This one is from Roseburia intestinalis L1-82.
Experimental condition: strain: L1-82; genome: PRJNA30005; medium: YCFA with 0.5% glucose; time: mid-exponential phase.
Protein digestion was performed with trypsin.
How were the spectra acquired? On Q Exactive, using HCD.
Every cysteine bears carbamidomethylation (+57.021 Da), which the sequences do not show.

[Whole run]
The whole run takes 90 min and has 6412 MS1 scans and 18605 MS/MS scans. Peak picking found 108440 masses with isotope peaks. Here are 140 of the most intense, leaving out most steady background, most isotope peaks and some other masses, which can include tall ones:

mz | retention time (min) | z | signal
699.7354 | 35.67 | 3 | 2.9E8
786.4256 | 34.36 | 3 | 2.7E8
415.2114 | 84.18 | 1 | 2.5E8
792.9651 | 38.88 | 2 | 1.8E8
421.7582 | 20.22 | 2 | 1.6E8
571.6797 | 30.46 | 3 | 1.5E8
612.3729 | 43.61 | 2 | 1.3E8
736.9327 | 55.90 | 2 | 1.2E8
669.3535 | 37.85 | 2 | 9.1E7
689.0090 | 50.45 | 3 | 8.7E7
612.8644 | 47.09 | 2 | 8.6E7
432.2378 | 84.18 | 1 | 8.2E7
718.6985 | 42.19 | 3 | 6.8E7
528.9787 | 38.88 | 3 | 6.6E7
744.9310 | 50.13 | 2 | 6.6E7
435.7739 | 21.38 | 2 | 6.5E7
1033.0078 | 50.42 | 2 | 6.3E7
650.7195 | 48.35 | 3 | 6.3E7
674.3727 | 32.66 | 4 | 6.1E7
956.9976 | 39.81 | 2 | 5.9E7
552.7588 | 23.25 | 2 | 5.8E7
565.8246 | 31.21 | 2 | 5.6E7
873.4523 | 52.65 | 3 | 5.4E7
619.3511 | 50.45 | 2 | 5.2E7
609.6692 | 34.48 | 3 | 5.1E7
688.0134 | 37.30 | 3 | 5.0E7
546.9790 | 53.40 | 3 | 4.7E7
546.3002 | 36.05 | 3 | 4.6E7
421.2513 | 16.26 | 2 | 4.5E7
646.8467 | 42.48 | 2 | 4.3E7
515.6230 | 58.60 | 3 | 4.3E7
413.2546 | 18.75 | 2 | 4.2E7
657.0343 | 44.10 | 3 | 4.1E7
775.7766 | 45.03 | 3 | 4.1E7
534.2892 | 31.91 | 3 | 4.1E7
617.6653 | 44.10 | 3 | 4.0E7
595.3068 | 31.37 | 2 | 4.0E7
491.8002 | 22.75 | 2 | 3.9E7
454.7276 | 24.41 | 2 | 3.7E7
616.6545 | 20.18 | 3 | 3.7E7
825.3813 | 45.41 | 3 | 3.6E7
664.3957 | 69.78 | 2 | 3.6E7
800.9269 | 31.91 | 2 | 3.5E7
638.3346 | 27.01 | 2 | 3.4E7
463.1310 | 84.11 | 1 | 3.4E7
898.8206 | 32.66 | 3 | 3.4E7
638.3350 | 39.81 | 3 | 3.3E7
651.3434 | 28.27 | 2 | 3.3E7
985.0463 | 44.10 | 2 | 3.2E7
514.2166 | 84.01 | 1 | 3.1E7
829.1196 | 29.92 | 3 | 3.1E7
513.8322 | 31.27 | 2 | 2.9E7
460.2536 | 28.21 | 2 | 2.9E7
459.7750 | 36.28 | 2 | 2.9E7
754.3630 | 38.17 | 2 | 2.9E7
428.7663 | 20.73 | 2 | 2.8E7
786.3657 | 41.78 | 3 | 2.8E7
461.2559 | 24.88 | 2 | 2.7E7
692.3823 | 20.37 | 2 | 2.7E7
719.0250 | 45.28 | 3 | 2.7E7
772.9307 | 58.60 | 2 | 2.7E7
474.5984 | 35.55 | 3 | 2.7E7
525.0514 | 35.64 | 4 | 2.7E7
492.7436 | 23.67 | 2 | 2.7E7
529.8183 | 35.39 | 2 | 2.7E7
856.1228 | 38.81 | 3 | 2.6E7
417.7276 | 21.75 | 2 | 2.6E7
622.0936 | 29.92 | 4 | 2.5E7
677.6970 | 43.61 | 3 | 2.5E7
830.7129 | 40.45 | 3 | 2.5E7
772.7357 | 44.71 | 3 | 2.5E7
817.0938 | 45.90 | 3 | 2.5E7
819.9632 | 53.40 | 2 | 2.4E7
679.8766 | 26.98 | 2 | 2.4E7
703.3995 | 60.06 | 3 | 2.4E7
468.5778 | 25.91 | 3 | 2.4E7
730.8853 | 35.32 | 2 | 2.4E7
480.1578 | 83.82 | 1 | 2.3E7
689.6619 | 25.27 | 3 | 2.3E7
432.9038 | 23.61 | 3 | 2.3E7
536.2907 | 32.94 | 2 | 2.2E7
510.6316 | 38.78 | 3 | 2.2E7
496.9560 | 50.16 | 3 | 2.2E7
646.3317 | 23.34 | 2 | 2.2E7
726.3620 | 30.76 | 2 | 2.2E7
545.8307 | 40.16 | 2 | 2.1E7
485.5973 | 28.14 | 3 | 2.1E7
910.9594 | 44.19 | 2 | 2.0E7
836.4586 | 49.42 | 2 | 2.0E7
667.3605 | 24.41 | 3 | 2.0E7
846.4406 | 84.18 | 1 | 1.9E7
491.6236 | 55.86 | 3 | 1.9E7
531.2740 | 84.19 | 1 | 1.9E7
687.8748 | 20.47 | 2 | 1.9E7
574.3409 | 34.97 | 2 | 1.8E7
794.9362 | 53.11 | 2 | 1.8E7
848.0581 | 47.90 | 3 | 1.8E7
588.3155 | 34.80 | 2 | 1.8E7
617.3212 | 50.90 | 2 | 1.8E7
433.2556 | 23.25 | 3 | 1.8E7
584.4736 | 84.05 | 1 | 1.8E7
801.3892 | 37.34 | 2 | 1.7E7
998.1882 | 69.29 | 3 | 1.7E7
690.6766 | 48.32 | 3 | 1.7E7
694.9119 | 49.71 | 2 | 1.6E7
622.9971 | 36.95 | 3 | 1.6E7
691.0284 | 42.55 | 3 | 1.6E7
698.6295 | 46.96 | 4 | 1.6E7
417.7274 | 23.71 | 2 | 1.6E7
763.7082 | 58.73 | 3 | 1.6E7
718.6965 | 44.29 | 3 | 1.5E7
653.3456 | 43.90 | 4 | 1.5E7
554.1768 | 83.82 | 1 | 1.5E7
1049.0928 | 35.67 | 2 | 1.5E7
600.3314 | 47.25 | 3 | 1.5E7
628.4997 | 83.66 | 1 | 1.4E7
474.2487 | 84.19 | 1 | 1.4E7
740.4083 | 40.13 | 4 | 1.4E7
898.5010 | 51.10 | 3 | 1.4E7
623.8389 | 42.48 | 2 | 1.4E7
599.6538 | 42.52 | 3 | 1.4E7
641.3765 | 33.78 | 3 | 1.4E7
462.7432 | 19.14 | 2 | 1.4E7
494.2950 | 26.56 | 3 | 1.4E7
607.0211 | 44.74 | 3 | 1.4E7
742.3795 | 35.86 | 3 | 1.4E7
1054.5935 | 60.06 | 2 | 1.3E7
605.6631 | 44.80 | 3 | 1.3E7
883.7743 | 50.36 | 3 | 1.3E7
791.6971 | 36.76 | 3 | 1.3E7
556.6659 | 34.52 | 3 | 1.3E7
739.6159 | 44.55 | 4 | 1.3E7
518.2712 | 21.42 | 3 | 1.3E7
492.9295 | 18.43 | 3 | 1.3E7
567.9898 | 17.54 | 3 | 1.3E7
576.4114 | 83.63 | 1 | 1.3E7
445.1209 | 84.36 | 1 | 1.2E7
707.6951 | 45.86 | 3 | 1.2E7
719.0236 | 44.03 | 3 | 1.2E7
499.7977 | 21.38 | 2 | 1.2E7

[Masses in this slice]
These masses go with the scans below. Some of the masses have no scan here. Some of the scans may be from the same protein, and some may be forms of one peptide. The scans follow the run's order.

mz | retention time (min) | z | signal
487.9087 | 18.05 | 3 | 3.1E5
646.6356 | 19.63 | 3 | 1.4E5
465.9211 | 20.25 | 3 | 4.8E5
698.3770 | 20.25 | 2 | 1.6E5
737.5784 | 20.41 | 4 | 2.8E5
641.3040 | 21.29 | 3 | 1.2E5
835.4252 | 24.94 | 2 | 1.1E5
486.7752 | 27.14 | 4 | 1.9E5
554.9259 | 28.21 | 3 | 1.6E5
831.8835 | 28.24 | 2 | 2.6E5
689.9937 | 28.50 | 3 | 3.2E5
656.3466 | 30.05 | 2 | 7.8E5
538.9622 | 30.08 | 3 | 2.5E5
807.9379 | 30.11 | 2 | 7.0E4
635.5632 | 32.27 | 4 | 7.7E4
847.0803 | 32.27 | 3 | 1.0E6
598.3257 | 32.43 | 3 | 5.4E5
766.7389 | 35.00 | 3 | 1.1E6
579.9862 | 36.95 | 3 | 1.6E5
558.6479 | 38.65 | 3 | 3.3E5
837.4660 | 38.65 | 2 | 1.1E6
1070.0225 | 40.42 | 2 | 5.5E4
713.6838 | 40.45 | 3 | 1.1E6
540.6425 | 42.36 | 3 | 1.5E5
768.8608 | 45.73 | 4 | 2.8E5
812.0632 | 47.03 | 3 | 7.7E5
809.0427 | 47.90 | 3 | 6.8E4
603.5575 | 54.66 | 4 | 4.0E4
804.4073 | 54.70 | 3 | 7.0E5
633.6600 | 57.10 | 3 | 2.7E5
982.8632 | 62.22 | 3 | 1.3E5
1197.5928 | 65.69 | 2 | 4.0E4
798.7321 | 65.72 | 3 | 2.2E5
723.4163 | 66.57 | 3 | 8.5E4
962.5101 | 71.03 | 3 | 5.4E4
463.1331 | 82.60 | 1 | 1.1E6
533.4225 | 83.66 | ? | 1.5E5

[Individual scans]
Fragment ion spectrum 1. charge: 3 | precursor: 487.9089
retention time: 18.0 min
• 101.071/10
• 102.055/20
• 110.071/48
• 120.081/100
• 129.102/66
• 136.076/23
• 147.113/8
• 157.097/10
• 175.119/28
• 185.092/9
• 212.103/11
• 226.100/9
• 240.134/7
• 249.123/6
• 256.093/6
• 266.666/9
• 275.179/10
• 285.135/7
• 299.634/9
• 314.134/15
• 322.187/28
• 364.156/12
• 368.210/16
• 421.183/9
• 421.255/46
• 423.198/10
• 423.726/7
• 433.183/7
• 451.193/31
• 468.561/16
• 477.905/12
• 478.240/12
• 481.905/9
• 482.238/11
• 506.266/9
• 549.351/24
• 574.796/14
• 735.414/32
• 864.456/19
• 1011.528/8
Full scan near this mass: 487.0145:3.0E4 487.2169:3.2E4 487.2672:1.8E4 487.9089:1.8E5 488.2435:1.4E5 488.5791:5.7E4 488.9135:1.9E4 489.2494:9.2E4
Sequences that fit: unidentified

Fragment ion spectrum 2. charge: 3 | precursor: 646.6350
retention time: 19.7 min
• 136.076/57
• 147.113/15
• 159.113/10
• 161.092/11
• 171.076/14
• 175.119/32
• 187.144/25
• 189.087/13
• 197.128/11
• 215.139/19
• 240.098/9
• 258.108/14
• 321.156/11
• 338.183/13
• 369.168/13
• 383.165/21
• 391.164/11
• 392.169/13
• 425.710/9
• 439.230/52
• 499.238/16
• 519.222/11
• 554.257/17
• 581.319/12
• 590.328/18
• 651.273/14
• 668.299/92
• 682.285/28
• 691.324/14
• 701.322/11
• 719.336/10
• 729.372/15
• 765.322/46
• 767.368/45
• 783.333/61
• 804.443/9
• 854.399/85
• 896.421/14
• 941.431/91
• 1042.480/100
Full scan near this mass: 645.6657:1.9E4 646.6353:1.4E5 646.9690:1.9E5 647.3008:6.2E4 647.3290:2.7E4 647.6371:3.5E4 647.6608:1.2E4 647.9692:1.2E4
Sequences that fit:
1. M[+15.9949]KDAGYTITSSVNDTYR - 99%
Peak identities:
* 136.076 = Y immonium
* 161.092 = int TS-28
* 171.076 = int TS-18
* 175.119 = y1
* 187.144 = int TI-28
* 189.087 = int TS
* 197.128 = int TI-18
* 215.139 = int TI
* 321.156 = y2-17
* 338.183 = y2
* 383.165 = b7-18^2
* 391.164 = b3
* 392.169 = b7^2
* 439.230 = y3
* 499.238 = b9^2
* 519.222 = b5
* 554.257 = y4
* 651.273 = y5-17
* 668.299 = y5
* 682.285 = b6
* 719.336 = b7-64
* 765.322 = b7-18
* 767.368 = y6
* 783.333 = b7
* 854.399 = y7
* 896.421 = b8
* 941.431 = y8
* 1042.480 = y9

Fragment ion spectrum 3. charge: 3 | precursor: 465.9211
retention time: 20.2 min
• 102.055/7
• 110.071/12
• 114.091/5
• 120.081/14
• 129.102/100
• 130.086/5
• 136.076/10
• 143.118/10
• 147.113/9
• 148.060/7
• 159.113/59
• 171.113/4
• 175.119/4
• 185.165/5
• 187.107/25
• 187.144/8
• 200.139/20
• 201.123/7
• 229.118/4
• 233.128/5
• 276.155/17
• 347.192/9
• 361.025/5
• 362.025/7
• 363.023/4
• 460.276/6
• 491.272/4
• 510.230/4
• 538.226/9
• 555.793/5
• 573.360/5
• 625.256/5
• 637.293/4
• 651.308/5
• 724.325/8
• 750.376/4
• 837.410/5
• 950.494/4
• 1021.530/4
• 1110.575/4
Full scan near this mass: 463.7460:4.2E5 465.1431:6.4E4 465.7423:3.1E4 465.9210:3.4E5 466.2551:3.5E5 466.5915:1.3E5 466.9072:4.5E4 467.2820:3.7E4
Sequences that fit:
1. VSVEDGHVIIAKE - 99%
Peak identities:
* 102.055 = E immonium
* 110.071 = H immonium
* 148.060 = y1
* 159.113 = a2
* 187.107 = b2
* 276.155 = y2
* 347.192 = y3
* 460.276 = y4
* 491.272 = y9^2
* 555.793 = y10^2
* 573.360 = y5
* 724.325 = b7
* 1110.575 = y10

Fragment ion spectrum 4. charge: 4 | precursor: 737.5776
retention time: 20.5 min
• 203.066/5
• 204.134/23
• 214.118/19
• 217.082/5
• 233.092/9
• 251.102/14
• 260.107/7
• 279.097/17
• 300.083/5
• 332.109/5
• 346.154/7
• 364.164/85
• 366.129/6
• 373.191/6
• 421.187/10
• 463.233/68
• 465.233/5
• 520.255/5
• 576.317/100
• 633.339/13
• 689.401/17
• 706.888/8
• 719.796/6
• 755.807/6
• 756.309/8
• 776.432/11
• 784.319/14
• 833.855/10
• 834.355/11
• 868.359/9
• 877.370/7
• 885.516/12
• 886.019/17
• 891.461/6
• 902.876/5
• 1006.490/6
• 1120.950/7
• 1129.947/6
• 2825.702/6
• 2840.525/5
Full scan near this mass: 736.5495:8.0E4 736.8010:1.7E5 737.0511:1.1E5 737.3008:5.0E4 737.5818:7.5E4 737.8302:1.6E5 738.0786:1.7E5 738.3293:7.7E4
Sequences that fit: unknown

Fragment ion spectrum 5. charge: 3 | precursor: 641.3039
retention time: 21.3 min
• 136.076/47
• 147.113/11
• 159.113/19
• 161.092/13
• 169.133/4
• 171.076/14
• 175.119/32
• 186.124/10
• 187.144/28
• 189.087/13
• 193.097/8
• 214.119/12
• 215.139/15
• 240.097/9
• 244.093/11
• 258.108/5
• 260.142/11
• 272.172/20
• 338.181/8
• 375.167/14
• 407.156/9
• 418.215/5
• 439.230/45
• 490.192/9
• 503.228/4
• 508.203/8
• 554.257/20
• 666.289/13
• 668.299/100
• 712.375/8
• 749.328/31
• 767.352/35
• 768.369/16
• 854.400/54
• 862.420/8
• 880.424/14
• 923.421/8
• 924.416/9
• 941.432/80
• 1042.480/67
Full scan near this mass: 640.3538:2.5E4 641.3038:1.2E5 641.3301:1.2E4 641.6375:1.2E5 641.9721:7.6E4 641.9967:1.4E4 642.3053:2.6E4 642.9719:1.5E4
Relative to scan 2, this peptide measures about 15.99 Da lighter. Shared peaks include scan 2's y1, y2, y3, y4, y5, y7, y8 and y9. Moved by the same mass: scan 2's b3 to 375.167, b5 to 503.228, b6 to 666.289, b8 to 880.424.
Sequences that fit:
1. MKDAGYTITSSVNDTYR - 99%
Peak identities:
* 136.076 = Y immonium
* 161.092 = int TS-28
* 171.076 = int TS-18
* 175.119 = y1
* 186.124 = int VN-28
* 187.144 = int TI-28
* 189.087 = int TS
* 214.119 = int VN
* 215.139 = int TI
* 244.093 = int DAG
* 260.142 = b2
* 338.181 = y2
* 375.167 = b3
* 407.156 = int DAGY
* 439.230 = y3
* 503.228 = b5
* 554.257 = y4
* 666.289 = b6
* 668.299 = y5
* 749.328 = b7-18
* 854.400 = y7
* 862.420 = b8-18
* 880.424 = b8
* 923.421 = y8-18
* 924.416 = y8-18 13C
* 941.432 = y8
* 1042.480 = y9

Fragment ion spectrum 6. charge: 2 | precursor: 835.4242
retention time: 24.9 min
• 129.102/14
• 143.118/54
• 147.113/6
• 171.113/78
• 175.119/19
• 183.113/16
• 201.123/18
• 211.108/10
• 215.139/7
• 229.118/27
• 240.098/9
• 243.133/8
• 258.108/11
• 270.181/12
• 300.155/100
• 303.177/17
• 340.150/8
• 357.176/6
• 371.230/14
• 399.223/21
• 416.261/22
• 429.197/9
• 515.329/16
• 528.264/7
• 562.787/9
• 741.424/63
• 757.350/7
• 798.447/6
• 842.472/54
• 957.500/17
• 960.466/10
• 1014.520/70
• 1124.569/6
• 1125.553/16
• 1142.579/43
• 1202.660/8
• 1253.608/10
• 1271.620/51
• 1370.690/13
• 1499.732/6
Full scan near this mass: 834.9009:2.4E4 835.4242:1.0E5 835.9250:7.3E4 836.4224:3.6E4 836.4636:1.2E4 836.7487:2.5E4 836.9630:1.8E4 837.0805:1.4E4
Sequences that fit:
1. AVEVEQGDTPEVLQR - 99%
Peak identities:
* 143.118 = a2
* 171.113 = b2
* 175.119 = y1
* 201.123 = int VE-28
* 211.108 = int VE-18
* 229.118 = int VE
* 240.098 = int EQ-18
* 258.108 = int EQ
* 300.155 = b3
* 303.177 = y2
* 357.176 = int VEQ
* 371.230 = a4
* 399.223 = b4
* 416.261 = y3
* 515.329 = y4
* 528.264 = b5
* 562.787 = y10-18^2
* 741.424 = y6
* 842.472 = y7
* 957.500 = y8
* 1014.520 = y9
* 1124.569 = y10-18
* 1125.553 = y10-17
* 1142.579 = y10
* 1253.608 = y11-18
* 1271.620 = y11
* 1370.690 = y12
* 1499.732 = y13

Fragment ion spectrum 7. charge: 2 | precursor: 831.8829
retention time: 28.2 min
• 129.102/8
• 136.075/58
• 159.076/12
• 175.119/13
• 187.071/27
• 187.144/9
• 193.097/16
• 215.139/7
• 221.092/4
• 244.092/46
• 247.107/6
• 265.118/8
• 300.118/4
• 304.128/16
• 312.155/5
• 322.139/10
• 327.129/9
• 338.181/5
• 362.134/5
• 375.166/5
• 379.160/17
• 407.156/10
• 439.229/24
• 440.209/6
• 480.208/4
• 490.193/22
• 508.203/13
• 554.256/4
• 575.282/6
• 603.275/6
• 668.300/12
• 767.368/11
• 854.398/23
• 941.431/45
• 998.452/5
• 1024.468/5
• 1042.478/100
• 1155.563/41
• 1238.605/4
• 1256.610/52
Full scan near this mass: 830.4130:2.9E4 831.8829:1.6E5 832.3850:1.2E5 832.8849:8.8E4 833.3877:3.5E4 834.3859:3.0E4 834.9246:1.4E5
Compared with scan 5, this peptide measures about 259.14 Da lighter. The peaks in common include that scan's y1, y2, y3, y4, y5, y7, y8 and y9. Moved by the same mass: that scan's b5 to 244.092 (b3 here), b6 to 407.156 (b4 here).
Sequences that fit:
1. DAGYTITSSVNDTYR - 99%
Peak identities:
* 136.075 = Y immonium
* 159.076 = a2
* 175.119 = y1
* 187.071 = b2
* 187.144 = int TI-28
* 193.097 = int GY-28
* 215.139 = int TI
* 221.092 = int GY
* 244.092 = b3
* 247.107 = int YT-18
* 265.118 = int YT
* 304.128 = int GYT-18
* 322.139 = int GYT
* 338.181 = y2
* 379.160 = a4
* 407.156 = b4
* 439.229 = y3
* 480.208 = a5
* 490.193 = b5-18
* 508.203 = b5
* 554.256 = y4
* 603.275 = b6-18
* 668.300 = y5
* 767.368 = y6
* 854.398 = y7
* 941.431 = y8
* 1024.468 = y9-18
* 1042.478 = y9
* 1155.563 = y10
* 1238.605 = y11-18
* 1256.610 = y11

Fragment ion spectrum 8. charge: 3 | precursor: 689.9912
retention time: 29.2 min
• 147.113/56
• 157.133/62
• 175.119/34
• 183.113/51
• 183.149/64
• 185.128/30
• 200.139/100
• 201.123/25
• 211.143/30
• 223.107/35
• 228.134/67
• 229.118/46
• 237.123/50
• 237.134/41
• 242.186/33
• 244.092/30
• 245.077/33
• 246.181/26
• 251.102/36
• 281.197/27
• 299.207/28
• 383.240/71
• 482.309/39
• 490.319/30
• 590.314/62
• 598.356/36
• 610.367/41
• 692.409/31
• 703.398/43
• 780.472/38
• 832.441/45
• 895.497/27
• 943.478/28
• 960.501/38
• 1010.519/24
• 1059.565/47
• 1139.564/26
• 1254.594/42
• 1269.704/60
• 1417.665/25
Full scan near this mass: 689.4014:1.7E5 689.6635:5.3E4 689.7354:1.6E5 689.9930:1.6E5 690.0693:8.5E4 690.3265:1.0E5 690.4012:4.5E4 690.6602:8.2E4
Sequences that fit: not identified

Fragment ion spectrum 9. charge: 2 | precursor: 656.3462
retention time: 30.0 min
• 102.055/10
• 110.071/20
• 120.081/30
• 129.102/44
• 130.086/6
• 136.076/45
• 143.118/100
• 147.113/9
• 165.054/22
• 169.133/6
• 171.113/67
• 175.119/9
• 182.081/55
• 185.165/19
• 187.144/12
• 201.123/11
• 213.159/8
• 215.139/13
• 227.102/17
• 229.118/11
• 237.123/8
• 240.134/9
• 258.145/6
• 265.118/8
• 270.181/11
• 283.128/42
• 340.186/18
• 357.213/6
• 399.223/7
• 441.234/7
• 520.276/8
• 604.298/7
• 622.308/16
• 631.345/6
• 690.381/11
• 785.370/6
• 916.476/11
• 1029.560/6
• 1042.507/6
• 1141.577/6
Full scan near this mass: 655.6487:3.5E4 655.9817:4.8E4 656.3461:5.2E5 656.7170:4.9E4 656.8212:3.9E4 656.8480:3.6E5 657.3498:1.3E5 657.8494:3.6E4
Sequences that fit:
1. AVVEKYPELTY - 99%
Peak identities:
* 102.055 = E immonium
* 136.076 = Y immonium
* 143.118 = a2
* 171.113 = b2
* 182.081 = y1
* 187.144 = int LT-28
* 201.123 = int VE-28
* 215.139 = int LT
* 227.102 = int PE
* 229.118 = int VE
* 240.134 = int EK-18
* 258.145 = int EK
* 265.118 = y2-18
* 270.181 = b3
* 283.128 = y2
* 340.186 = int PEL
* 357.213 = int VEK
* 399.223 = b4
* 441.234 = int PELT
* 520.276 = int VEKY
* 604.298 = y5-18
* 622.308 = y5
* 690.381 = b6
* 785.370 = y6
* 916.476 = b8
* 1029.560 = b9
* 1042.507 = y8
* 1141.577 = y9

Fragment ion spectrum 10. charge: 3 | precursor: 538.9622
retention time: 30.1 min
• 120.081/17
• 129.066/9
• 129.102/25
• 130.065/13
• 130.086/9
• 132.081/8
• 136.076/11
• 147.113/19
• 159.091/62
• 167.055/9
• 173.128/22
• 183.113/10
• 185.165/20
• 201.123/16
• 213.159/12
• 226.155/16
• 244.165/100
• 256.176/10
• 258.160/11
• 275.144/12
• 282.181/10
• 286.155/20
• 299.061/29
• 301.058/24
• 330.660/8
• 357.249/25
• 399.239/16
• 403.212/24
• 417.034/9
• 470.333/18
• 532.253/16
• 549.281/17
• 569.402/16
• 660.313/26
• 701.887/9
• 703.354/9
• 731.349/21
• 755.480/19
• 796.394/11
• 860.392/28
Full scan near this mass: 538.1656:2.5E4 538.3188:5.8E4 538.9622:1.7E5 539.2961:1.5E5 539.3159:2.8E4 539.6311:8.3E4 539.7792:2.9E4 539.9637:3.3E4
Sequences that fit:
1. RVM[+15.9949]EQAEWVILPK - 99%
Peak identities:
* 120.081 = b2-17^2
* 129.102 = y1-18
* 130.086 = y1-17
* 147.113 = y1
* 159.091 = W immonium
* 185.165 = int VI-28
* 213.159 = int VI
* 226.155 = y2-18
* 244.165 = y2
* 256.176 = b2
* 258.160 = int WV-28
* 286.155 = int WV
* 330.660 = b5^2
* 357.249 = y3
* 399.239 = int WVI
* 403.212 = b3
* 470.333 = y4
* 532.253 = b4
* 569.402 = y5
* 660.313 = b5
* 703.354 = a6
* 731.349 = b6
* 755.480 = y6
* 796.394 = b7-64
* 860.392 = b7

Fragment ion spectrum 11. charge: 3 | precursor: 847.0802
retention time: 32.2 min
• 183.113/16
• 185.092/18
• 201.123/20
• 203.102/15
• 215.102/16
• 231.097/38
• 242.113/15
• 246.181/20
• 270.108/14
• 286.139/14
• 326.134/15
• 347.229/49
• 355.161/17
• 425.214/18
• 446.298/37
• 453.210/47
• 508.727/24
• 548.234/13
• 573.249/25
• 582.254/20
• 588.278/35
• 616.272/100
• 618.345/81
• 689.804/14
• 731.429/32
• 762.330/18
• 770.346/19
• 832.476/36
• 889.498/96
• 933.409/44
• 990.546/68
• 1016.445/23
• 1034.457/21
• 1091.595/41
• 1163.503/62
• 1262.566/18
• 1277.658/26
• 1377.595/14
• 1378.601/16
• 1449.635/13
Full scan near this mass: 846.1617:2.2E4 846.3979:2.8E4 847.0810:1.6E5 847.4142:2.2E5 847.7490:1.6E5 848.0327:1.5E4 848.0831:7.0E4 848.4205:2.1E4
Sequences that fit:
1. VTDHYPGYTEVDATTGTIGDVTVK - 99%
Peak identities:
* 183.113 = b2-18
* 185.092 = int TT-18
* 201.123 = b2
* 203.102 = int TT
* 215.102 = int VD
* 231.097 = int TE
* 246.181 = y2
* 286.139 = int VDA
* 347.229 = y3
* 425.214 = a4
* 446.298 = y4
* 453.210 = b4
* 508.727 = b9-18^2
* 548.234 = int PGYTE
* 573.249 = b10-18^2
* 582.254 = b10^2
* 588.278 = a5
* 616.272 = b5
* 618.345 = y6
* 731.429 = y7
* 770.346 = b7
* 832.476 = y8
* 889.498 = y9
* 933.409 = b8
* 990.546 = y10
* 1016.445 = b9-18
* 1034.457 = b9
* 1091.595 = y11
* 1163.503 = b10
* 1262.566 = b11
* 1277.658 = y13
* 1377.595 = b12
* 1378.601 = b12 13C

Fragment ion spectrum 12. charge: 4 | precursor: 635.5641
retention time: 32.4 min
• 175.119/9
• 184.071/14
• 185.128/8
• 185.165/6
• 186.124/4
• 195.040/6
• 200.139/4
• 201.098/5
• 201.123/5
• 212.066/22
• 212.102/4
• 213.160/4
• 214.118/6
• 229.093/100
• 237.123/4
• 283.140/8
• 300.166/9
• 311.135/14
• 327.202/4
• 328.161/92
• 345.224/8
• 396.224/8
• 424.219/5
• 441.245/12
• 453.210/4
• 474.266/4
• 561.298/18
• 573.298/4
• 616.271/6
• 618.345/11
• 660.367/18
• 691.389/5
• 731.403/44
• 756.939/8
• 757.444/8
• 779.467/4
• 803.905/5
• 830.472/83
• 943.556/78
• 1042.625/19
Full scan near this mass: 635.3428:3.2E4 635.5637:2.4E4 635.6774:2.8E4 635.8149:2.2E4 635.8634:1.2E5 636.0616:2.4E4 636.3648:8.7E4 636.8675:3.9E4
The same neutral mass as scan 11, in a different charge state and at about the same time. Shared peaks include that scan's b2, b4, b5 and y6.
Sequences that fit:
1. VTDHYPGYTEVDATTGTIGDVTVK - 60%
2. something else - 40%
Peak identities:
* 201.123 = b2
* 453.210 = b4
* 616.271 = b5
* 618.345 = y6
* 803.905 = y16^2
Likely co-fragmented peptide: NNVIVAVSEGIR, 2+, precursor 635.86. Ions: y1 175.119, b2 229.093, b3 328.161, y3 345.224, b4 441.245, y4 474.266, y5 561.298, y6 660.367, y7 731.403, y8 830.472, y9 943.556, y10 1042.625

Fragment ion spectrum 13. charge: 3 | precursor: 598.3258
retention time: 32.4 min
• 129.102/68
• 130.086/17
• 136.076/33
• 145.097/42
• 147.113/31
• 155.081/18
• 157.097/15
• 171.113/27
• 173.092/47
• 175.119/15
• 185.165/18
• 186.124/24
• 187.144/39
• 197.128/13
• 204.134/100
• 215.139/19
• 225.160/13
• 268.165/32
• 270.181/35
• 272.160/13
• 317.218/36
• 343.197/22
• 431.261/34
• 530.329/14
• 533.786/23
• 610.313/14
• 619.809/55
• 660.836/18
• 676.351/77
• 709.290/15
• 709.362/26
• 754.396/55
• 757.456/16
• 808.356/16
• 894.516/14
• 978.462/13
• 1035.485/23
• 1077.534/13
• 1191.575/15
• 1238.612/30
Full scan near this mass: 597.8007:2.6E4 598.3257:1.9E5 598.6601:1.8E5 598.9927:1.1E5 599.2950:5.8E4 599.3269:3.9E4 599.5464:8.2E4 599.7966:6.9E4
Sequences that fit: unidentified

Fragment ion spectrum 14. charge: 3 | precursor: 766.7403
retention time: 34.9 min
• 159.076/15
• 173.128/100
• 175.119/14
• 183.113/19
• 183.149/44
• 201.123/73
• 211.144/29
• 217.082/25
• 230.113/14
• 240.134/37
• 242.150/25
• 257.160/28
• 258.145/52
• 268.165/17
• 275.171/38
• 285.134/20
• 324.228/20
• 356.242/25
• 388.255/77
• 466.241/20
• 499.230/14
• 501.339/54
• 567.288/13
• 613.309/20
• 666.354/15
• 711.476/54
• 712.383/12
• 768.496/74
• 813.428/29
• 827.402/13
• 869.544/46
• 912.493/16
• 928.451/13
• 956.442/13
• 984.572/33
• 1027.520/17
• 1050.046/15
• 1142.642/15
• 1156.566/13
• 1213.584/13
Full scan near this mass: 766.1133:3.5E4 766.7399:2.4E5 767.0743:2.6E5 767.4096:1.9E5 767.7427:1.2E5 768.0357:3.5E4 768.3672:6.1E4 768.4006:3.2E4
Sequences that fit:
1. VTGATVHFVDEGTDTGPIILQK - 99%
Peak identities:
* 159.076 = int TG
* 173.128 = a2
* 183.113 = b2-18
* 183.149 = int PI-28
* 201.123 = b2
* 211.144 = int PI
* 217.082 = int TD
* 230.113 = int TGA
* 240.134 = b3-18
* 242.150 = int LQ
* 257.160 = y2-18
* 258.145 = b3
* 268.165 = int GPI
* 275.171 = y2
* 285.134 = int HF
* 324.228 = int PII
* 356.242 = y6^2
* 388.255 = y3
* 499.230 = int HFVD
* 501.339 = y4
* 666.354 = b7
* 711.476 = y6
* 768.496 = y7
* 813.428 = b8
* 869.544 = y8
* 912.493 = b9
* 984.572 = y9
* 1027.520 = b10
* 1142.642 = y11
* 1156.566 = b11
* 1213.584 = b12

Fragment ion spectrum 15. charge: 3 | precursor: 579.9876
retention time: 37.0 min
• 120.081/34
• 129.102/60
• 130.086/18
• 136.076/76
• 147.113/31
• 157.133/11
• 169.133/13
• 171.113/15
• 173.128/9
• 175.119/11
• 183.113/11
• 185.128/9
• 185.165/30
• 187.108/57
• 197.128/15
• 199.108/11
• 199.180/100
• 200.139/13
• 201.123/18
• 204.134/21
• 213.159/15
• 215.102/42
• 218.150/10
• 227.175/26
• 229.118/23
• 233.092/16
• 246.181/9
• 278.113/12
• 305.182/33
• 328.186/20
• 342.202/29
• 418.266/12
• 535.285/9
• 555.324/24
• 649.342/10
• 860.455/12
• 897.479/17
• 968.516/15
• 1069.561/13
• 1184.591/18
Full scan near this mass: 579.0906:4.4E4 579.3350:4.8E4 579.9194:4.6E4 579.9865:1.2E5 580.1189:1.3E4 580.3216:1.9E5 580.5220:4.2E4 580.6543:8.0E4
Sequences that fit:
1. IIDVLDTADQVHITGK - 99%
Peak identities:
* 129.102 = y1-18
* 130.086 = y1-17
* 147.113 = y1
* 185.165 = int VL-28
* 187.108 = y2-17
* 199.180 = a2
* 201.123 = y4-17^2
* 204.134 = y2
* 213.159 = int VL
* 215.102 = int DV
* 227.175 = b2
* 229.118 = int ID
* 305.182 = y3
* 328.186 = int IDV
* 342.202 = b3
* 418.266 = y4
* 535.285 = y10^2
* 555.324 = y5
* 649.342 = y12^2
* 897.479 = y8
* 968.516 = y9
* 1069.561 = y10
* 1184.591 = y11

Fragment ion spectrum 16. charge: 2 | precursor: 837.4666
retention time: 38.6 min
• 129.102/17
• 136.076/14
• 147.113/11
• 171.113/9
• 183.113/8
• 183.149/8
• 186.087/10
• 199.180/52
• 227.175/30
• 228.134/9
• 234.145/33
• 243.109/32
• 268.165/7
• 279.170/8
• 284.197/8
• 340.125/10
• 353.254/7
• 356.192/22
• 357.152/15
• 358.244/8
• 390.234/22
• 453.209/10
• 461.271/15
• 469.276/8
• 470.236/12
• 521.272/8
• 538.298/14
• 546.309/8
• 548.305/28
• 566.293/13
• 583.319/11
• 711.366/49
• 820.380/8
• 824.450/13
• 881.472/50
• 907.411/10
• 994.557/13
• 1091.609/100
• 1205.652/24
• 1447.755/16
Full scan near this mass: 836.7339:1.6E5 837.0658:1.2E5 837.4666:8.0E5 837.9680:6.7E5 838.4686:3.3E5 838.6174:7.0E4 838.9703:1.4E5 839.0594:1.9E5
Sequences that fit:
1. ILGGQNPLGIYSAGVSK - 99%
Peak identities:
* 129.102 = y1-18
* 136.076 = Y immonium
* 147.113 = y1
* 171.113 = int LG
* 186.087 = int GQ
* 199.180 = a2
* 227.175 = b2
* 228.134 = int LGG
* 234.145 = y2
* 243.109 = int QN
* 268.165 = int PLG
* 284.197 = b3
* 356.192 = int LGGQ
* 357.152 = int GGQN
* 390.234 = y4
* 461.271 = y5
* 469.276 = b5
* 546.309 = y11^2
* 548.305 = y6
* 566.293 = b6-17
* 583.319 = b6
* 711.366 = y7
* 824.450 = y8
* 881.472 = y9
* 994.557 = y10
* 1091.609 = y11
* 1205.652 = y12
* 1447.755 = y15

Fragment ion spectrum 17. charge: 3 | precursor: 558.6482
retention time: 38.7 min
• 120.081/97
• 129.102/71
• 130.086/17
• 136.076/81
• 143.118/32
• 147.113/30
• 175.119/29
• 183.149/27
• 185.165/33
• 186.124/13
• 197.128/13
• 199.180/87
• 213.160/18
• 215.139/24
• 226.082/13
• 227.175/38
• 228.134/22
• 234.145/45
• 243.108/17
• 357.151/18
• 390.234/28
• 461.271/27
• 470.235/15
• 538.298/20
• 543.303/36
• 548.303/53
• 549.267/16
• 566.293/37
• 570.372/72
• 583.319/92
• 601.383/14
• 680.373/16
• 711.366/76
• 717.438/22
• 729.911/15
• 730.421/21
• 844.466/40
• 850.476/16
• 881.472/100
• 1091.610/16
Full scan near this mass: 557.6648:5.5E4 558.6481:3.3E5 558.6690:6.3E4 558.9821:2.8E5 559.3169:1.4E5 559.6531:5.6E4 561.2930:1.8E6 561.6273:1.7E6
Same neutral mass as scan 16, at another charge and at about the same time. The peaks in common include scan 16's y1, y2, y4, y5, y6, y7, y9 and y11.
Sequences that fit:
1. ILGGQNPLGIYSAGVSK - 99%
Peak identities:
* 129.102 = y1-18
* 130.086 = y1-17
* 136.076 = Y immonium
* 147.113 = y1
* 199.180 = a2
* 227.175 = b2
* 228.134 = int LGG
* 234.145 = y2
* 243.108 = int QN
* 357.151 = int GGQN
* 390.234 = y4
* 461.271 = y5
* 548.303 = y6
* 566.293 = b6-17
* 583.319 = b6
* 680.373 = b7
* 711.366 = y7
* 850.476 = b9
* 881.472 = y9
* 1091.610 = y11

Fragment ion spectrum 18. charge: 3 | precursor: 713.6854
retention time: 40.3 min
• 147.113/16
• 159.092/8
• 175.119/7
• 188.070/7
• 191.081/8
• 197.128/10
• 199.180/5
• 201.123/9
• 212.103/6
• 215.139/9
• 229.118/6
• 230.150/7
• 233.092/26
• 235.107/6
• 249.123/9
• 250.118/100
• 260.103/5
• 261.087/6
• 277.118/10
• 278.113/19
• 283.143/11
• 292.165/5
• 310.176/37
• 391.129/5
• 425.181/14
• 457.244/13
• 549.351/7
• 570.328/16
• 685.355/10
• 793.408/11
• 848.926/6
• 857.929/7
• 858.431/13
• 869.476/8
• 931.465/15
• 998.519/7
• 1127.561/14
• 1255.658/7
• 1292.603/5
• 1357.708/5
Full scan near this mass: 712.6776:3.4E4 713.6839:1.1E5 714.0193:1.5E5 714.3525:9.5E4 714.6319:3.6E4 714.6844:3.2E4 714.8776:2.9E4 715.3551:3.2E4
Sequences that fit:
1. NYFEGTATKEEALDLFYK - 99%
Peak identities:
* 147.113 = y1
* 201.123 = int LD-28
* 229.118 = int LD
* 230.150 = int TK
* 249.123 = int FE-28
* 250.118 = a2
* 260.103 = b2-18
* 261.087 = b2-17
* 277.118 = int FE
* 278.113 = b2
* 292.165 = y2-18
* 310.176 = y2
* 425.181 = b3
* 457.244 = y3
* 570.328 = y4
* 685.355 = y5
* 793.408 = y14^2
* 848.926 = y15-18^2
* 857.929 = y15^2
* 858.431 = y15^2 13C
* 869.476 = y7
* 931.465 = y16^2
* 998.519 = y8
* 1127.561 = y9
* 1255.658 = y10

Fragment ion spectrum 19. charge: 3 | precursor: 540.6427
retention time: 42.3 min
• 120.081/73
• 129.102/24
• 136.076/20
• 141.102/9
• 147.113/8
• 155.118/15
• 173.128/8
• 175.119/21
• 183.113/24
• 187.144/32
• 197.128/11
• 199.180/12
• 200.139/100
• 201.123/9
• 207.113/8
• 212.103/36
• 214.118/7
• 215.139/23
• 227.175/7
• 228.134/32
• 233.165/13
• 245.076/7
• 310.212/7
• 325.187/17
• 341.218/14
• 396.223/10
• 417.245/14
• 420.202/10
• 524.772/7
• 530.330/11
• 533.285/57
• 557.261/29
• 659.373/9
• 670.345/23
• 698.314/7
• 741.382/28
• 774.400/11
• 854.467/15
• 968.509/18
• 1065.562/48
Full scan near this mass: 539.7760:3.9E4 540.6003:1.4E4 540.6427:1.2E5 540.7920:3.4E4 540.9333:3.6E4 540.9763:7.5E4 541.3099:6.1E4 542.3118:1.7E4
Sequences that fit:
1. NLLTIPNLAIHMNR - 99%
Peak identities:
* 175.119 = y1
* 187.144 = int LT-28
* 197.128 = int LT-18
* 199.180 = int LL-28
* 200.139 = a2
* 212.103 = int PN
* 215.139 = int LT
* 227.175 = int LL
* 228.134 = b2
* 325.187 = int IPN
* 341.218 = b3
* 396.223 = int PNLA
* 420.202 = y3
* 524.772 = y9-17^2
* 533.285 = y9^2
* 557.261 = y4
* 670.345 = y5
* 741.382 = y6
* 854.467 = y7
* 968.509 = y8
* 1065.562 = y9

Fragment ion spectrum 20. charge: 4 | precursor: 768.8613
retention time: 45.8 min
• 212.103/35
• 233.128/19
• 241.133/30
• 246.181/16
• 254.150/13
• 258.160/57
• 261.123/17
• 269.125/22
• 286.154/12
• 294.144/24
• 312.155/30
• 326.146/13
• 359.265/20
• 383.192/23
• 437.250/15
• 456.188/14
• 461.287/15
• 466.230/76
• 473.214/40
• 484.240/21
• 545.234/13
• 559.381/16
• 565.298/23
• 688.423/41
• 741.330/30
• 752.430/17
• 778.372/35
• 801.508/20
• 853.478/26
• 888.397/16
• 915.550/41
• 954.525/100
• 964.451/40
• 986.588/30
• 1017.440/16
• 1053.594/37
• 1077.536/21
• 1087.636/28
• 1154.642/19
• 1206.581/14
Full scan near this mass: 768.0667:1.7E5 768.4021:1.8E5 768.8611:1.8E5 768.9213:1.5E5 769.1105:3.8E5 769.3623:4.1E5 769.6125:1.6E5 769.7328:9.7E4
Sequences that fit:
1. WVDDSKELVDAGETGTYELWSDDWKK - 60%
2. something else - 40%
Peak identities:
* 258.160 = a2
* 286.154 = b2
* 461.287 = y3
* 778.372 = y6
* 964.451 = y7
* 1077.536 = y8
* 1206.581 = y9

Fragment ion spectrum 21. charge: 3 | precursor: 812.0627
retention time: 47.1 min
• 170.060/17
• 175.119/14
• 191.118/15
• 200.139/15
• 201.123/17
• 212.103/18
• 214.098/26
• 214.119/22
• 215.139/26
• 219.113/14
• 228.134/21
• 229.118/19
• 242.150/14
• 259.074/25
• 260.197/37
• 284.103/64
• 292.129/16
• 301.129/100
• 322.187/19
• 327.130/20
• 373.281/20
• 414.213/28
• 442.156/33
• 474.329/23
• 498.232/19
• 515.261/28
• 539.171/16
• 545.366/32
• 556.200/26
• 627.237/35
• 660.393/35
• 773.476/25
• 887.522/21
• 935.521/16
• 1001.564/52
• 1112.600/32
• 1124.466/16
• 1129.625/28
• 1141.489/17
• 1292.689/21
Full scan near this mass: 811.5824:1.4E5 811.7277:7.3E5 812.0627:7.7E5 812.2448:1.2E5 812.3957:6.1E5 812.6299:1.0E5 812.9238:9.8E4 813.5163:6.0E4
Sequences that fit:
1. WNITPNDDNAYQNNLDATLLK selected as M+1 - 99%
Peak identities:
* 200.139 = int NI-28
* 201.123 = int LD-28
* 212.103 = int PN
* 215.139 = int IT
* 228.134 = int NI
* 229.118 = int LD
* 260.197 = y2
* 284.103 = b2-17
* 292.129 = int YQ
* 301.129 = b2
* 322.187 = y6-17^2
* 327.130 = int PND
* 373.281 = y3
* 414.213 = b3
* 442.156 = int PNDD
* 474.329 = y4
* 498.232 = b4-17
* 515.261 = b4
* 545.366 = y5
* 556.200 = int PNDDN
* 627.237 = int PNDDNA
* 660.393 = y6
* 773.476 = y7
* 887.522 = y8
* 1001.564 = y9
* 1112.600 = y10-17
* 1124.466 = b10-17
* 1129.625 = y10
* 1141.489 = b10
* 1292.689 = y11

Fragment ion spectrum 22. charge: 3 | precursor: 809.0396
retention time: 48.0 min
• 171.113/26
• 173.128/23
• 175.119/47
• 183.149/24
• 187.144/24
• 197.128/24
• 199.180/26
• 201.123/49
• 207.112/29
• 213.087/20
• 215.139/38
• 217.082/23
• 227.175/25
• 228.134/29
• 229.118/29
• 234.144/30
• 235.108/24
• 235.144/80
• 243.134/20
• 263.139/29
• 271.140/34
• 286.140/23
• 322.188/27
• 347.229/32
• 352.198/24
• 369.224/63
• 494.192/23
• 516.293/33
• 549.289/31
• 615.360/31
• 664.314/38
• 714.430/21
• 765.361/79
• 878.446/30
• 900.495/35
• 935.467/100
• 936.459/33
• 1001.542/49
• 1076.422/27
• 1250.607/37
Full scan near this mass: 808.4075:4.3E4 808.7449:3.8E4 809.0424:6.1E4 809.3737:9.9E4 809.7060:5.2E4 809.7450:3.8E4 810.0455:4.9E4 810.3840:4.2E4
Sequences that fit:
1. YVDTDYTM[+15.9949]AVSDLGITDSDLSK - 90%
Peak identities:
* 234.144 = y2
* 235.144 = a2
* 263.139 = b2
* 286.140 = int DLG
* 347.229 = y3
* 549.289 = y5
* 664.314 = y6
* 765.361 = y7
* 878.446 = y8
* 935.467 = y9
* 1076.422 = b9
* 1250.607 = y12

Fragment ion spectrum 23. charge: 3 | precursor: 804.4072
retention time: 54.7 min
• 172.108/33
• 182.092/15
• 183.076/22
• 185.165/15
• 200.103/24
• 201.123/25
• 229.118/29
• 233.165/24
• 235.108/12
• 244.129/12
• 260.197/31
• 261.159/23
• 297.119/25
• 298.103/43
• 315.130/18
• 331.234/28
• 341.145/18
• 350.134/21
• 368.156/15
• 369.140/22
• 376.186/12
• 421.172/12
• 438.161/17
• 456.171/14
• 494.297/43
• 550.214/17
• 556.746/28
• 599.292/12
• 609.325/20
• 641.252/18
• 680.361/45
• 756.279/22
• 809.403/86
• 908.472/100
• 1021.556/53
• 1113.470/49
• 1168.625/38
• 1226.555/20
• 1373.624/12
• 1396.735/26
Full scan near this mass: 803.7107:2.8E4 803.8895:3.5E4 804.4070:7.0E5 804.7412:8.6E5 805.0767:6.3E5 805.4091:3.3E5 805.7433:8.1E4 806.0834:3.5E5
Sequences that fit:
1. QADASADDKIDIFLVEADYALK - 99%
Peak identities:
* 172.108 = a2
* 182.092 = b2-18
* 183.076 = b2-17
* 200.103 = b2
* 201.123 = int ID-28
* 229.118 = int ID
* 233.165 = int IF-28
* 235.108 = int YA
* 244.129 = int DK
* 260.197 = y2
* 261.159 = int IF
* 297.119 = b3-18
* 298.103 = b3-17
* 315.130 = b3
* 331.234 = y3
* 350.134 = int ADY
* 368.156 = b4-18
* 369.140 = b4-17
* 376.186 = int DIF
* 421.172 = int ADYA
* 456.171 = b5-17
* 494.297 = y4
* 556.746 = b11-18^2
* 609.325 = y5
* 641.252 = b7-18
* 680.361 = y6
* 756.279 = b8-18
* 809.403 = y7
* 908.472 = y8
* 1021.556 = y9
* 1113.470 = b11-17
* 1168.625 = y10
* 1226.555 = b12-17
* 1373.624 = b13-17
* 1396.735 = y12

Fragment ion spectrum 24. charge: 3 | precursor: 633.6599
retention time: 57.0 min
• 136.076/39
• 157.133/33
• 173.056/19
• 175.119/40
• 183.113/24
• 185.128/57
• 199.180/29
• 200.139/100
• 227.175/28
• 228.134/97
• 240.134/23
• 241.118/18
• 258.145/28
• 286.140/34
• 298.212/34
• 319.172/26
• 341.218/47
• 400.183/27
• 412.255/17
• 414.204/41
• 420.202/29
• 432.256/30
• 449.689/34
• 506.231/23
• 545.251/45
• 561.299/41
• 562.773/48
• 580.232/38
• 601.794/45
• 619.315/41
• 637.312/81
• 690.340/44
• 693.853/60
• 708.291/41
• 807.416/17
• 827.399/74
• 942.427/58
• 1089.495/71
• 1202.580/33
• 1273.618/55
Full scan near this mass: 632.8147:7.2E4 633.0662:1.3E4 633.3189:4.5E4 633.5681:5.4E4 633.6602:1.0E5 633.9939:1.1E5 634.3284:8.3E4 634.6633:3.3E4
Sequences that fit:
1. DGINLIALFDHEEIGSR - 99%
Peak identities:
* 157.133 = int IA-28
* 173.056 = b2
* 175.119 = y1
* 185.128 = int IA
* 199.180 = int LI-28
* 200.139 = int IN-28
* 227.175 = int LI
* 228.134 = int IN
* 258.145 = a3
* 286.140 = b3
* 298.212 = int LIA
* 319.172 = y3
* 341.218 = int INL
* 400.183 = b4
* 412.255 = int NLIA
* 414.204 = y7^2
* 432.256 = y4
* 545.251 = y9^2
* 561.299 = y5
* 601.794 = y10^2
* 637.312 = y11^2
* 690.340 = y6
* 693.853 = y12^2
* 807.416 = y14^2
* 827.399 = y7
* 942.427 = y8
* 1089.495 = y9
* 1202.580 = y10
* 1273.618 = y11

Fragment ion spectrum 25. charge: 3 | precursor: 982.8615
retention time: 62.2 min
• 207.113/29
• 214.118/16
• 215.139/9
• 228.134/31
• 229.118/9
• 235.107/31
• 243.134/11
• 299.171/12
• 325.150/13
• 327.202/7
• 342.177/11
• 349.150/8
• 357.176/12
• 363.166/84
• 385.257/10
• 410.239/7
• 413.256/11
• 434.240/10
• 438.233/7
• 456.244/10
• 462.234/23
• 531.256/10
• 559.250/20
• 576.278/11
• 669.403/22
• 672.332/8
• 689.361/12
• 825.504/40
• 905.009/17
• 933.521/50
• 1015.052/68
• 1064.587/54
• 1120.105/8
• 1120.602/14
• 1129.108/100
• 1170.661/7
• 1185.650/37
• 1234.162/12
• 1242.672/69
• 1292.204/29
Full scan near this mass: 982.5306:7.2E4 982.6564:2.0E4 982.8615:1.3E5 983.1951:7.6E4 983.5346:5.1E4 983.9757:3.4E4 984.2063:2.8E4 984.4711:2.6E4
Sequences that fit:
1. YAQVNIEVYGGAILNTWLDRPLGVAGR selected as M+1 - 90%
Peak identities:
* 207.113 = a2
* 214.118 = int VN
* 215.139 = int IE-28
* 228.134 = int QV
* 229.118 = int EV
* 235.107 = b2
* 243.134 = int IE
* 299.171 = int AQV
* 327.202 = int VNI
* 342.177 = int QVN
* 349.150 = int YGGA
* 357.176 = int NIE
* 363.166 = b3
* 413.256 = y8^2
* 434.240 = a4
* 456.244 = int VNIE
* 462.234 = b4
* 559.250 = b5-17
* 576.278 = b5
* 669.403 = y7
* 672.332 = b6-17
* 689.361 = b6
* 825.504 = y8
* 905.009 = y17^2
* 933.521 = y18^2
* 1015.052 = y19^2
* 1064.587 = y20^2
* 1120.105 = y21-18^2
* 1120.602 = y21-17^2
* 1129.108 = y21^2
* 1185.650 = y22^2
* 1234.162 = y23-17^2
* 1242.672 = y23^2
* 1292.204 = y24^2

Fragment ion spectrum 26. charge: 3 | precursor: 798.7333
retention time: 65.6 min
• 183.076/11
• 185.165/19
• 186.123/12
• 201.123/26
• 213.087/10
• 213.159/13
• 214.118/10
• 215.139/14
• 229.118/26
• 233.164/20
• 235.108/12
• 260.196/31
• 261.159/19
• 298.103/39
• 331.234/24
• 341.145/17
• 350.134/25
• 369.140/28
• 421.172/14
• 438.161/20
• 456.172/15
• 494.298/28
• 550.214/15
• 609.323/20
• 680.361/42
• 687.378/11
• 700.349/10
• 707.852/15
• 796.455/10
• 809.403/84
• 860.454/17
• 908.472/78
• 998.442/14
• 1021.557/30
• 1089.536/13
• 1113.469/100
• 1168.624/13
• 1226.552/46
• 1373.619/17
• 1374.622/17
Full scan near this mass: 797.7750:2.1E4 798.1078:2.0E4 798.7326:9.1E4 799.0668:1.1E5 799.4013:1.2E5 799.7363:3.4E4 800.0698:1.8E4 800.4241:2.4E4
Against scan 23, this peptide measures about 17.02 Da lighter. Recurring here: scan 23's y3, y4, y5, y6, y7, y8, y9 and y10. Moved by the same mass: scan 23's b2 to 183.076, b3 to 298.103.
Sequences that fit:
1. [-17.0265]-QADASADDKIDIFLVEADYALK - 99%
Peak identities:
* 183.076 = b2
* 185.165 = int LV-28
* 201.123 = int ID-28
* 213.159 = int LV
* 229.118 = int ID
* 233.164 = int IF-28
* 235.108 = int YA
* 260.196 = y2
* 261.159 = int IF
* 298.103 = b3
* 331.234 = y3
* 341.145 = a4
* 350.134 = int ADY
* 369.140 = b4
* 421.172 = int ADYA
* 438.161 = b5-18
* 456.172 = b5
* 494.298 = y4
* 609.323 = y5
* 680.361 = y6
* 809.403 = y7
* 908.472 = y8
* 998.442 = b10
* 1021.557 = y9
* 1113.469 = b11
* 1168.624 = y10
* 1226.552 = b12
* 1373.619 = b13
* 1374.622 = b13 13C

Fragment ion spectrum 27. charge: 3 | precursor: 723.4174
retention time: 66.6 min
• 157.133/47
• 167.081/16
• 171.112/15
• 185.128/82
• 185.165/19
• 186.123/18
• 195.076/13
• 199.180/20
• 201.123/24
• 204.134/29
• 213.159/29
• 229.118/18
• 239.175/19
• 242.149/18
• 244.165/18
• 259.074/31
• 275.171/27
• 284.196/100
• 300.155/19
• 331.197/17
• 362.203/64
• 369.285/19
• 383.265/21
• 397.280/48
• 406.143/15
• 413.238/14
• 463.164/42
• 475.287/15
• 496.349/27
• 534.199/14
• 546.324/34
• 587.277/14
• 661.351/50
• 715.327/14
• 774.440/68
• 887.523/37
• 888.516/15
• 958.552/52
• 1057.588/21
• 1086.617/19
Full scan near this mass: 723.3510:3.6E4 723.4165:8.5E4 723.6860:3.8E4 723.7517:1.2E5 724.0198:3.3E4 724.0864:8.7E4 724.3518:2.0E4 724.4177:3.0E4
Sequences that fit:
1. LAVLVSGGGTNLQAIIDAISAGK - 99%
Peak identities:
* 157.133 = a2
* 171.112 = int AV
* 185.128 = b2
* 185.165 = int VL-28
* 186.123 = y2-18
* 201.123 = int IS
* 204.134 = y2
* 213.159 = int VL
* 229.118 = int ID
* 242.149 = int LQ
* 275.171 = y3
* 284.196 = b3
* 300.155 = int IDA
* 362.203 = y4
* 369.285 = a4
* 383.265 = int AVLV
* 397.280 = b4
* 413.238 = int AIID
* 475.287 = y5
* 496.349 = b5
* 546.324 = y6
* 661.351 = y7
* 774.440 = y8
* 887.523 = y9
* 958.552 = y10
* 1086.617 = y11

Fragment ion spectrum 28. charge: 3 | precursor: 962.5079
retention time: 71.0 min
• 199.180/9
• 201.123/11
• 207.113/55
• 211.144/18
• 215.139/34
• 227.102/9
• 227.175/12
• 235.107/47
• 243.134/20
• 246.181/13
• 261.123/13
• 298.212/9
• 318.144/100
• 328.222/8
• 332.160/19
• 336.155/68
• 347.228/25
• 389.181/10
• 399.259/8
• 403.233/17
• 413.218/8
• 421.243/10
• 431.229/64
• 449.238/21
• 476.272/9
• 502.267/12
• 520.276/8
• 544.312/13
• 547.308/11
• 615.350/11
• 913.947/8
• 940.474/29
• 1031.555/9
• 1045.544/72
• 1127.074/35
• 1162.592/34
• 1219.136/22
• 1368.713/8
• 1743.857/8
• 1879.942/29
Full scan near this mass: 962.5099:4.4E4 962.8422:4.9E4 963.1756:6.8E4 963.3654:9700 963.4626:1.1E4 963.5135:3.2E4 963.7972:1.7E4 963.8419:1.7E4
Sequences that fit:
1. SFTIIAYPIPEIGDRFEEIFAETVK - 99%
Peak identities:
* 199.180 = int II-28
* 201.123 = int TV
* 207.113 = a2
* 211.144 = int PI
* 215.139 = int TI
* 227.102 = int PE
* 227.175 = int II
* 235.107 = b2
* 243.134 = int EI
* 246.181 = y2
* 261.123 = int YP
* 298.212 = int IIA
* 318.144 = b3-18
* 328.222 = int TII
* 332.160 = int AYP
* 336.155 = b3
* 347.228 = y3
* 399.259 = int TIIA
* 421.243 = a4
* 431.229 = b4-18
* 449.238 = b4
* 476.272 = y4
* 544.312 = b5-18
* 547.308 = y5
* 615.350 = b6-18
* 940.474 = y16^2
* 1045.544 = y18^2
* 1127.074 = y19^2
* 1162.592 = y20^2
* 1219.136 = y21^2
* 1368.713 = y11
* 1879.942 = y16

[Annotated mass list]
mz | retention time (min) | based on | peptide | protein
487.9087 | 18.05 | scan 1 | unlabelled | -
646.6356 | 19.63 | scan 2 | M[+15.9949]KDAGYTITSSVNDTYR | ABC transporter, solute-binding protein (A0AAQ2Z6A5)
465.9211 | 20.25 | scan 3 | VSVEDGHVIIAKE | purN
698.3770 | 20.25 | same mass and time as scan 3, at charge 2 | VSVEDGHVIIAKE | purN
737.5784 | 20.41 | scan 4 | unlabelled | -
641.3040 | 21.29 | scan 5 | MKDAGYTITSSVNDTYR | ABC transporter, solute-binding protein (A0AAQ2Z6A5)
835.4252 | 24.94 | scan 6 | AVEVEQGDTPEVLQR | purN
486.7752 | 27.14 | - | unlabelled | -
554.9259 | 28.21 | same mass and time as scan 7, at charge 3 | DAGYTITSSVNDTYR | ABC transporter, solute-binding protein (A0AAQ2Z6A5)
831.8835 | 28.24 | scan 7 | DAGYTITSSVNDTYR | ABC transporter, solute-binding protein (A0AAQ2Z6A5)
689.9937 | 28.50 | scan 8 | unlabelled | -
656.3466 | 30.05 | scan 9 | AVVEKYPELTY | ABC transporter, solute-binding protein (A0AAQ2Z6A5)
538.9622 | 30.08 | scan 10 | RVM[+15.9949]EQAEWVILPK | purN
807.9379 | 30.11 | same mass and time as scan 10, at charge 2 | RVM[+15.9949]EQAEWVILPK | purN
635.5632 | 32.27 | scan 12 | VTDHYPGYTEVDATTGTIGDVTVK (uncertain) | ABC transporter, solute-binding protein (A0AAQ2Z6A5), if the peptide is right
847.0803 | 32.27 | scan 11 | VTDHYPGYTEVDATTGTIGDVTVK | ABC transporter, solute-binding protein (A0AAQ2Z6A5)
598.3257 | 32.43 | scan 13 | unlabelled | -
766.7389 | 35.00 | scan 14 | VTGATVHFVDEGTDTGPIILQK | purN
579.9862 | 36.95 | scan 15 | IIDVLDTADQVHITGK | Thermophilic metalloprotease (M29) (C7G6K1)
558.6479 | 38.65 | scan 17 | ILGGQNPLGIYSAGVSK | ABC transporter, solute-binding protein (A0AAQ2Z6A5)
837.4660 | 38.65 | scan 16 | ILGGQNPLGIYSAGVSK | ABC transporter, solute-binding protein (A0AAQ2Z6A5)
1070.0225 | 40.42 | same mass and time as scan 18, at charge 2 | NYFEGTATKEEALDLFYK | ABC transporter, solute-binding protein (A0AAQ2Z6A5)
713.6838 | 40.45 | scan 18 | NYFEGTATKEEALDLFYK | ABC transporter, solute-binding protein (A0AAQ2Z6A5)
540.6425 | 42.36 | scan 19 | NLLTIPNLAIHMNR | M18 family aminopeptidase (C7GDS9)
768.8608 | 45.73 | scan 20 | WVDDSKELVDAGETGTYELWSDDWKK (uncertain) | ABC transporter, solute-binding protein (A0AAQ2Z6A5), if the peptide is right
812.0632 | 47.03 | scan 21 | WNITPNDDNAYQNNLDATLLK selected as M+1 | ABC transporter, solute-binding protein (A0AAQ2Z6A5)
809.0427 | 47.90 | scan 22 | YVDTDYTM[+15.9949]AVSDLGITDSDLSK | ABC transporter, solute-binding protein (A0AAQ2Z6A5)
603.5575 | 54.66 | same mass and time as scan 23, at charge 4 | QADASADDKIDIFLVEADYALK | ABC transporter, solute-binding protein (A0AAQ2Z6A5)
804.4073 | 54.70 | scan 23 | QADASADDKIDIFLVEADYALK | ABC transporter, solute-binding protein (A0AAQ2Z6A5)
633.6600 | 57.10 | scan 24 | DGINLIALFDHEEIGSR | M18 family aminopeptidase (C7GDS9)
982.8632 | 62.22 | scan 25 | YAQVNIEVYGGAILNTWLDRPLGVAGR selected as M+1 | M18 family aminopeptidase (C7GDS9)
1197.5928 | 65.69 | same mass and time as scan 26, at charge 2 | [-17.0265]-QADASADDKIDIFLVEADYALK | ABC transporter, solute-binding protein (A0AAQ2Z6A5)
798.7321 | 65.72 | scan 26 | [-17.0265]-QADASADDKIDIFLVEADYALK | ABC transporter, solute-binding protein (A0AAQ2Z6A5)
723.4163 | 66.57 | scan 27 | LAVLVSGGGTNLQAIIDAISAGK | purN
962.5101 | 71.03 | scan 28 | SFTIIAYPIPEIGDRFEEIFAETVK | Thermophilic metalloprotease (M29) (C7G6K1)
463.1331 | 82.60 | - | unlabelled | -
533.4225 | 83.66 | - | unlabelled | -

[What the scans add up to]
- Scans 2, 5, 7, 9, 11, 16, 17, 18, 21, 22, 23 and 26: 9 peptides of ABC transporter, solute-binding protein (RIL182_00839, A0AAQ2Z6A5). These scans cover residues 86-174, 238-254, 411-427 and 450-478 of its 478 residues. Scans 12 and 20 may belong here too.
- Scans 3, 6, 10, 14 and 27: 5 peptides of Phosphoribosylglycinamide formyltransferase (purN, C7G6J7). These scans cover residues 4-26, 138-187 and 197-209 of its 209 residues.
- Scans 15 and 28: 2 peptides of Thermophilic metalloprotease (M29) (ROSINTL182_05515, C7G6K1). These scans cover residues 403-427 and 443-458 of its 689 residues.
- Scans 19, 24 and 25: 3 peptides of M18 family aminopeptidase (ROSINTL182_08081, C7GDS9). These scans cover residues 102-128, 149-162 and 256-272 of its 444 residues.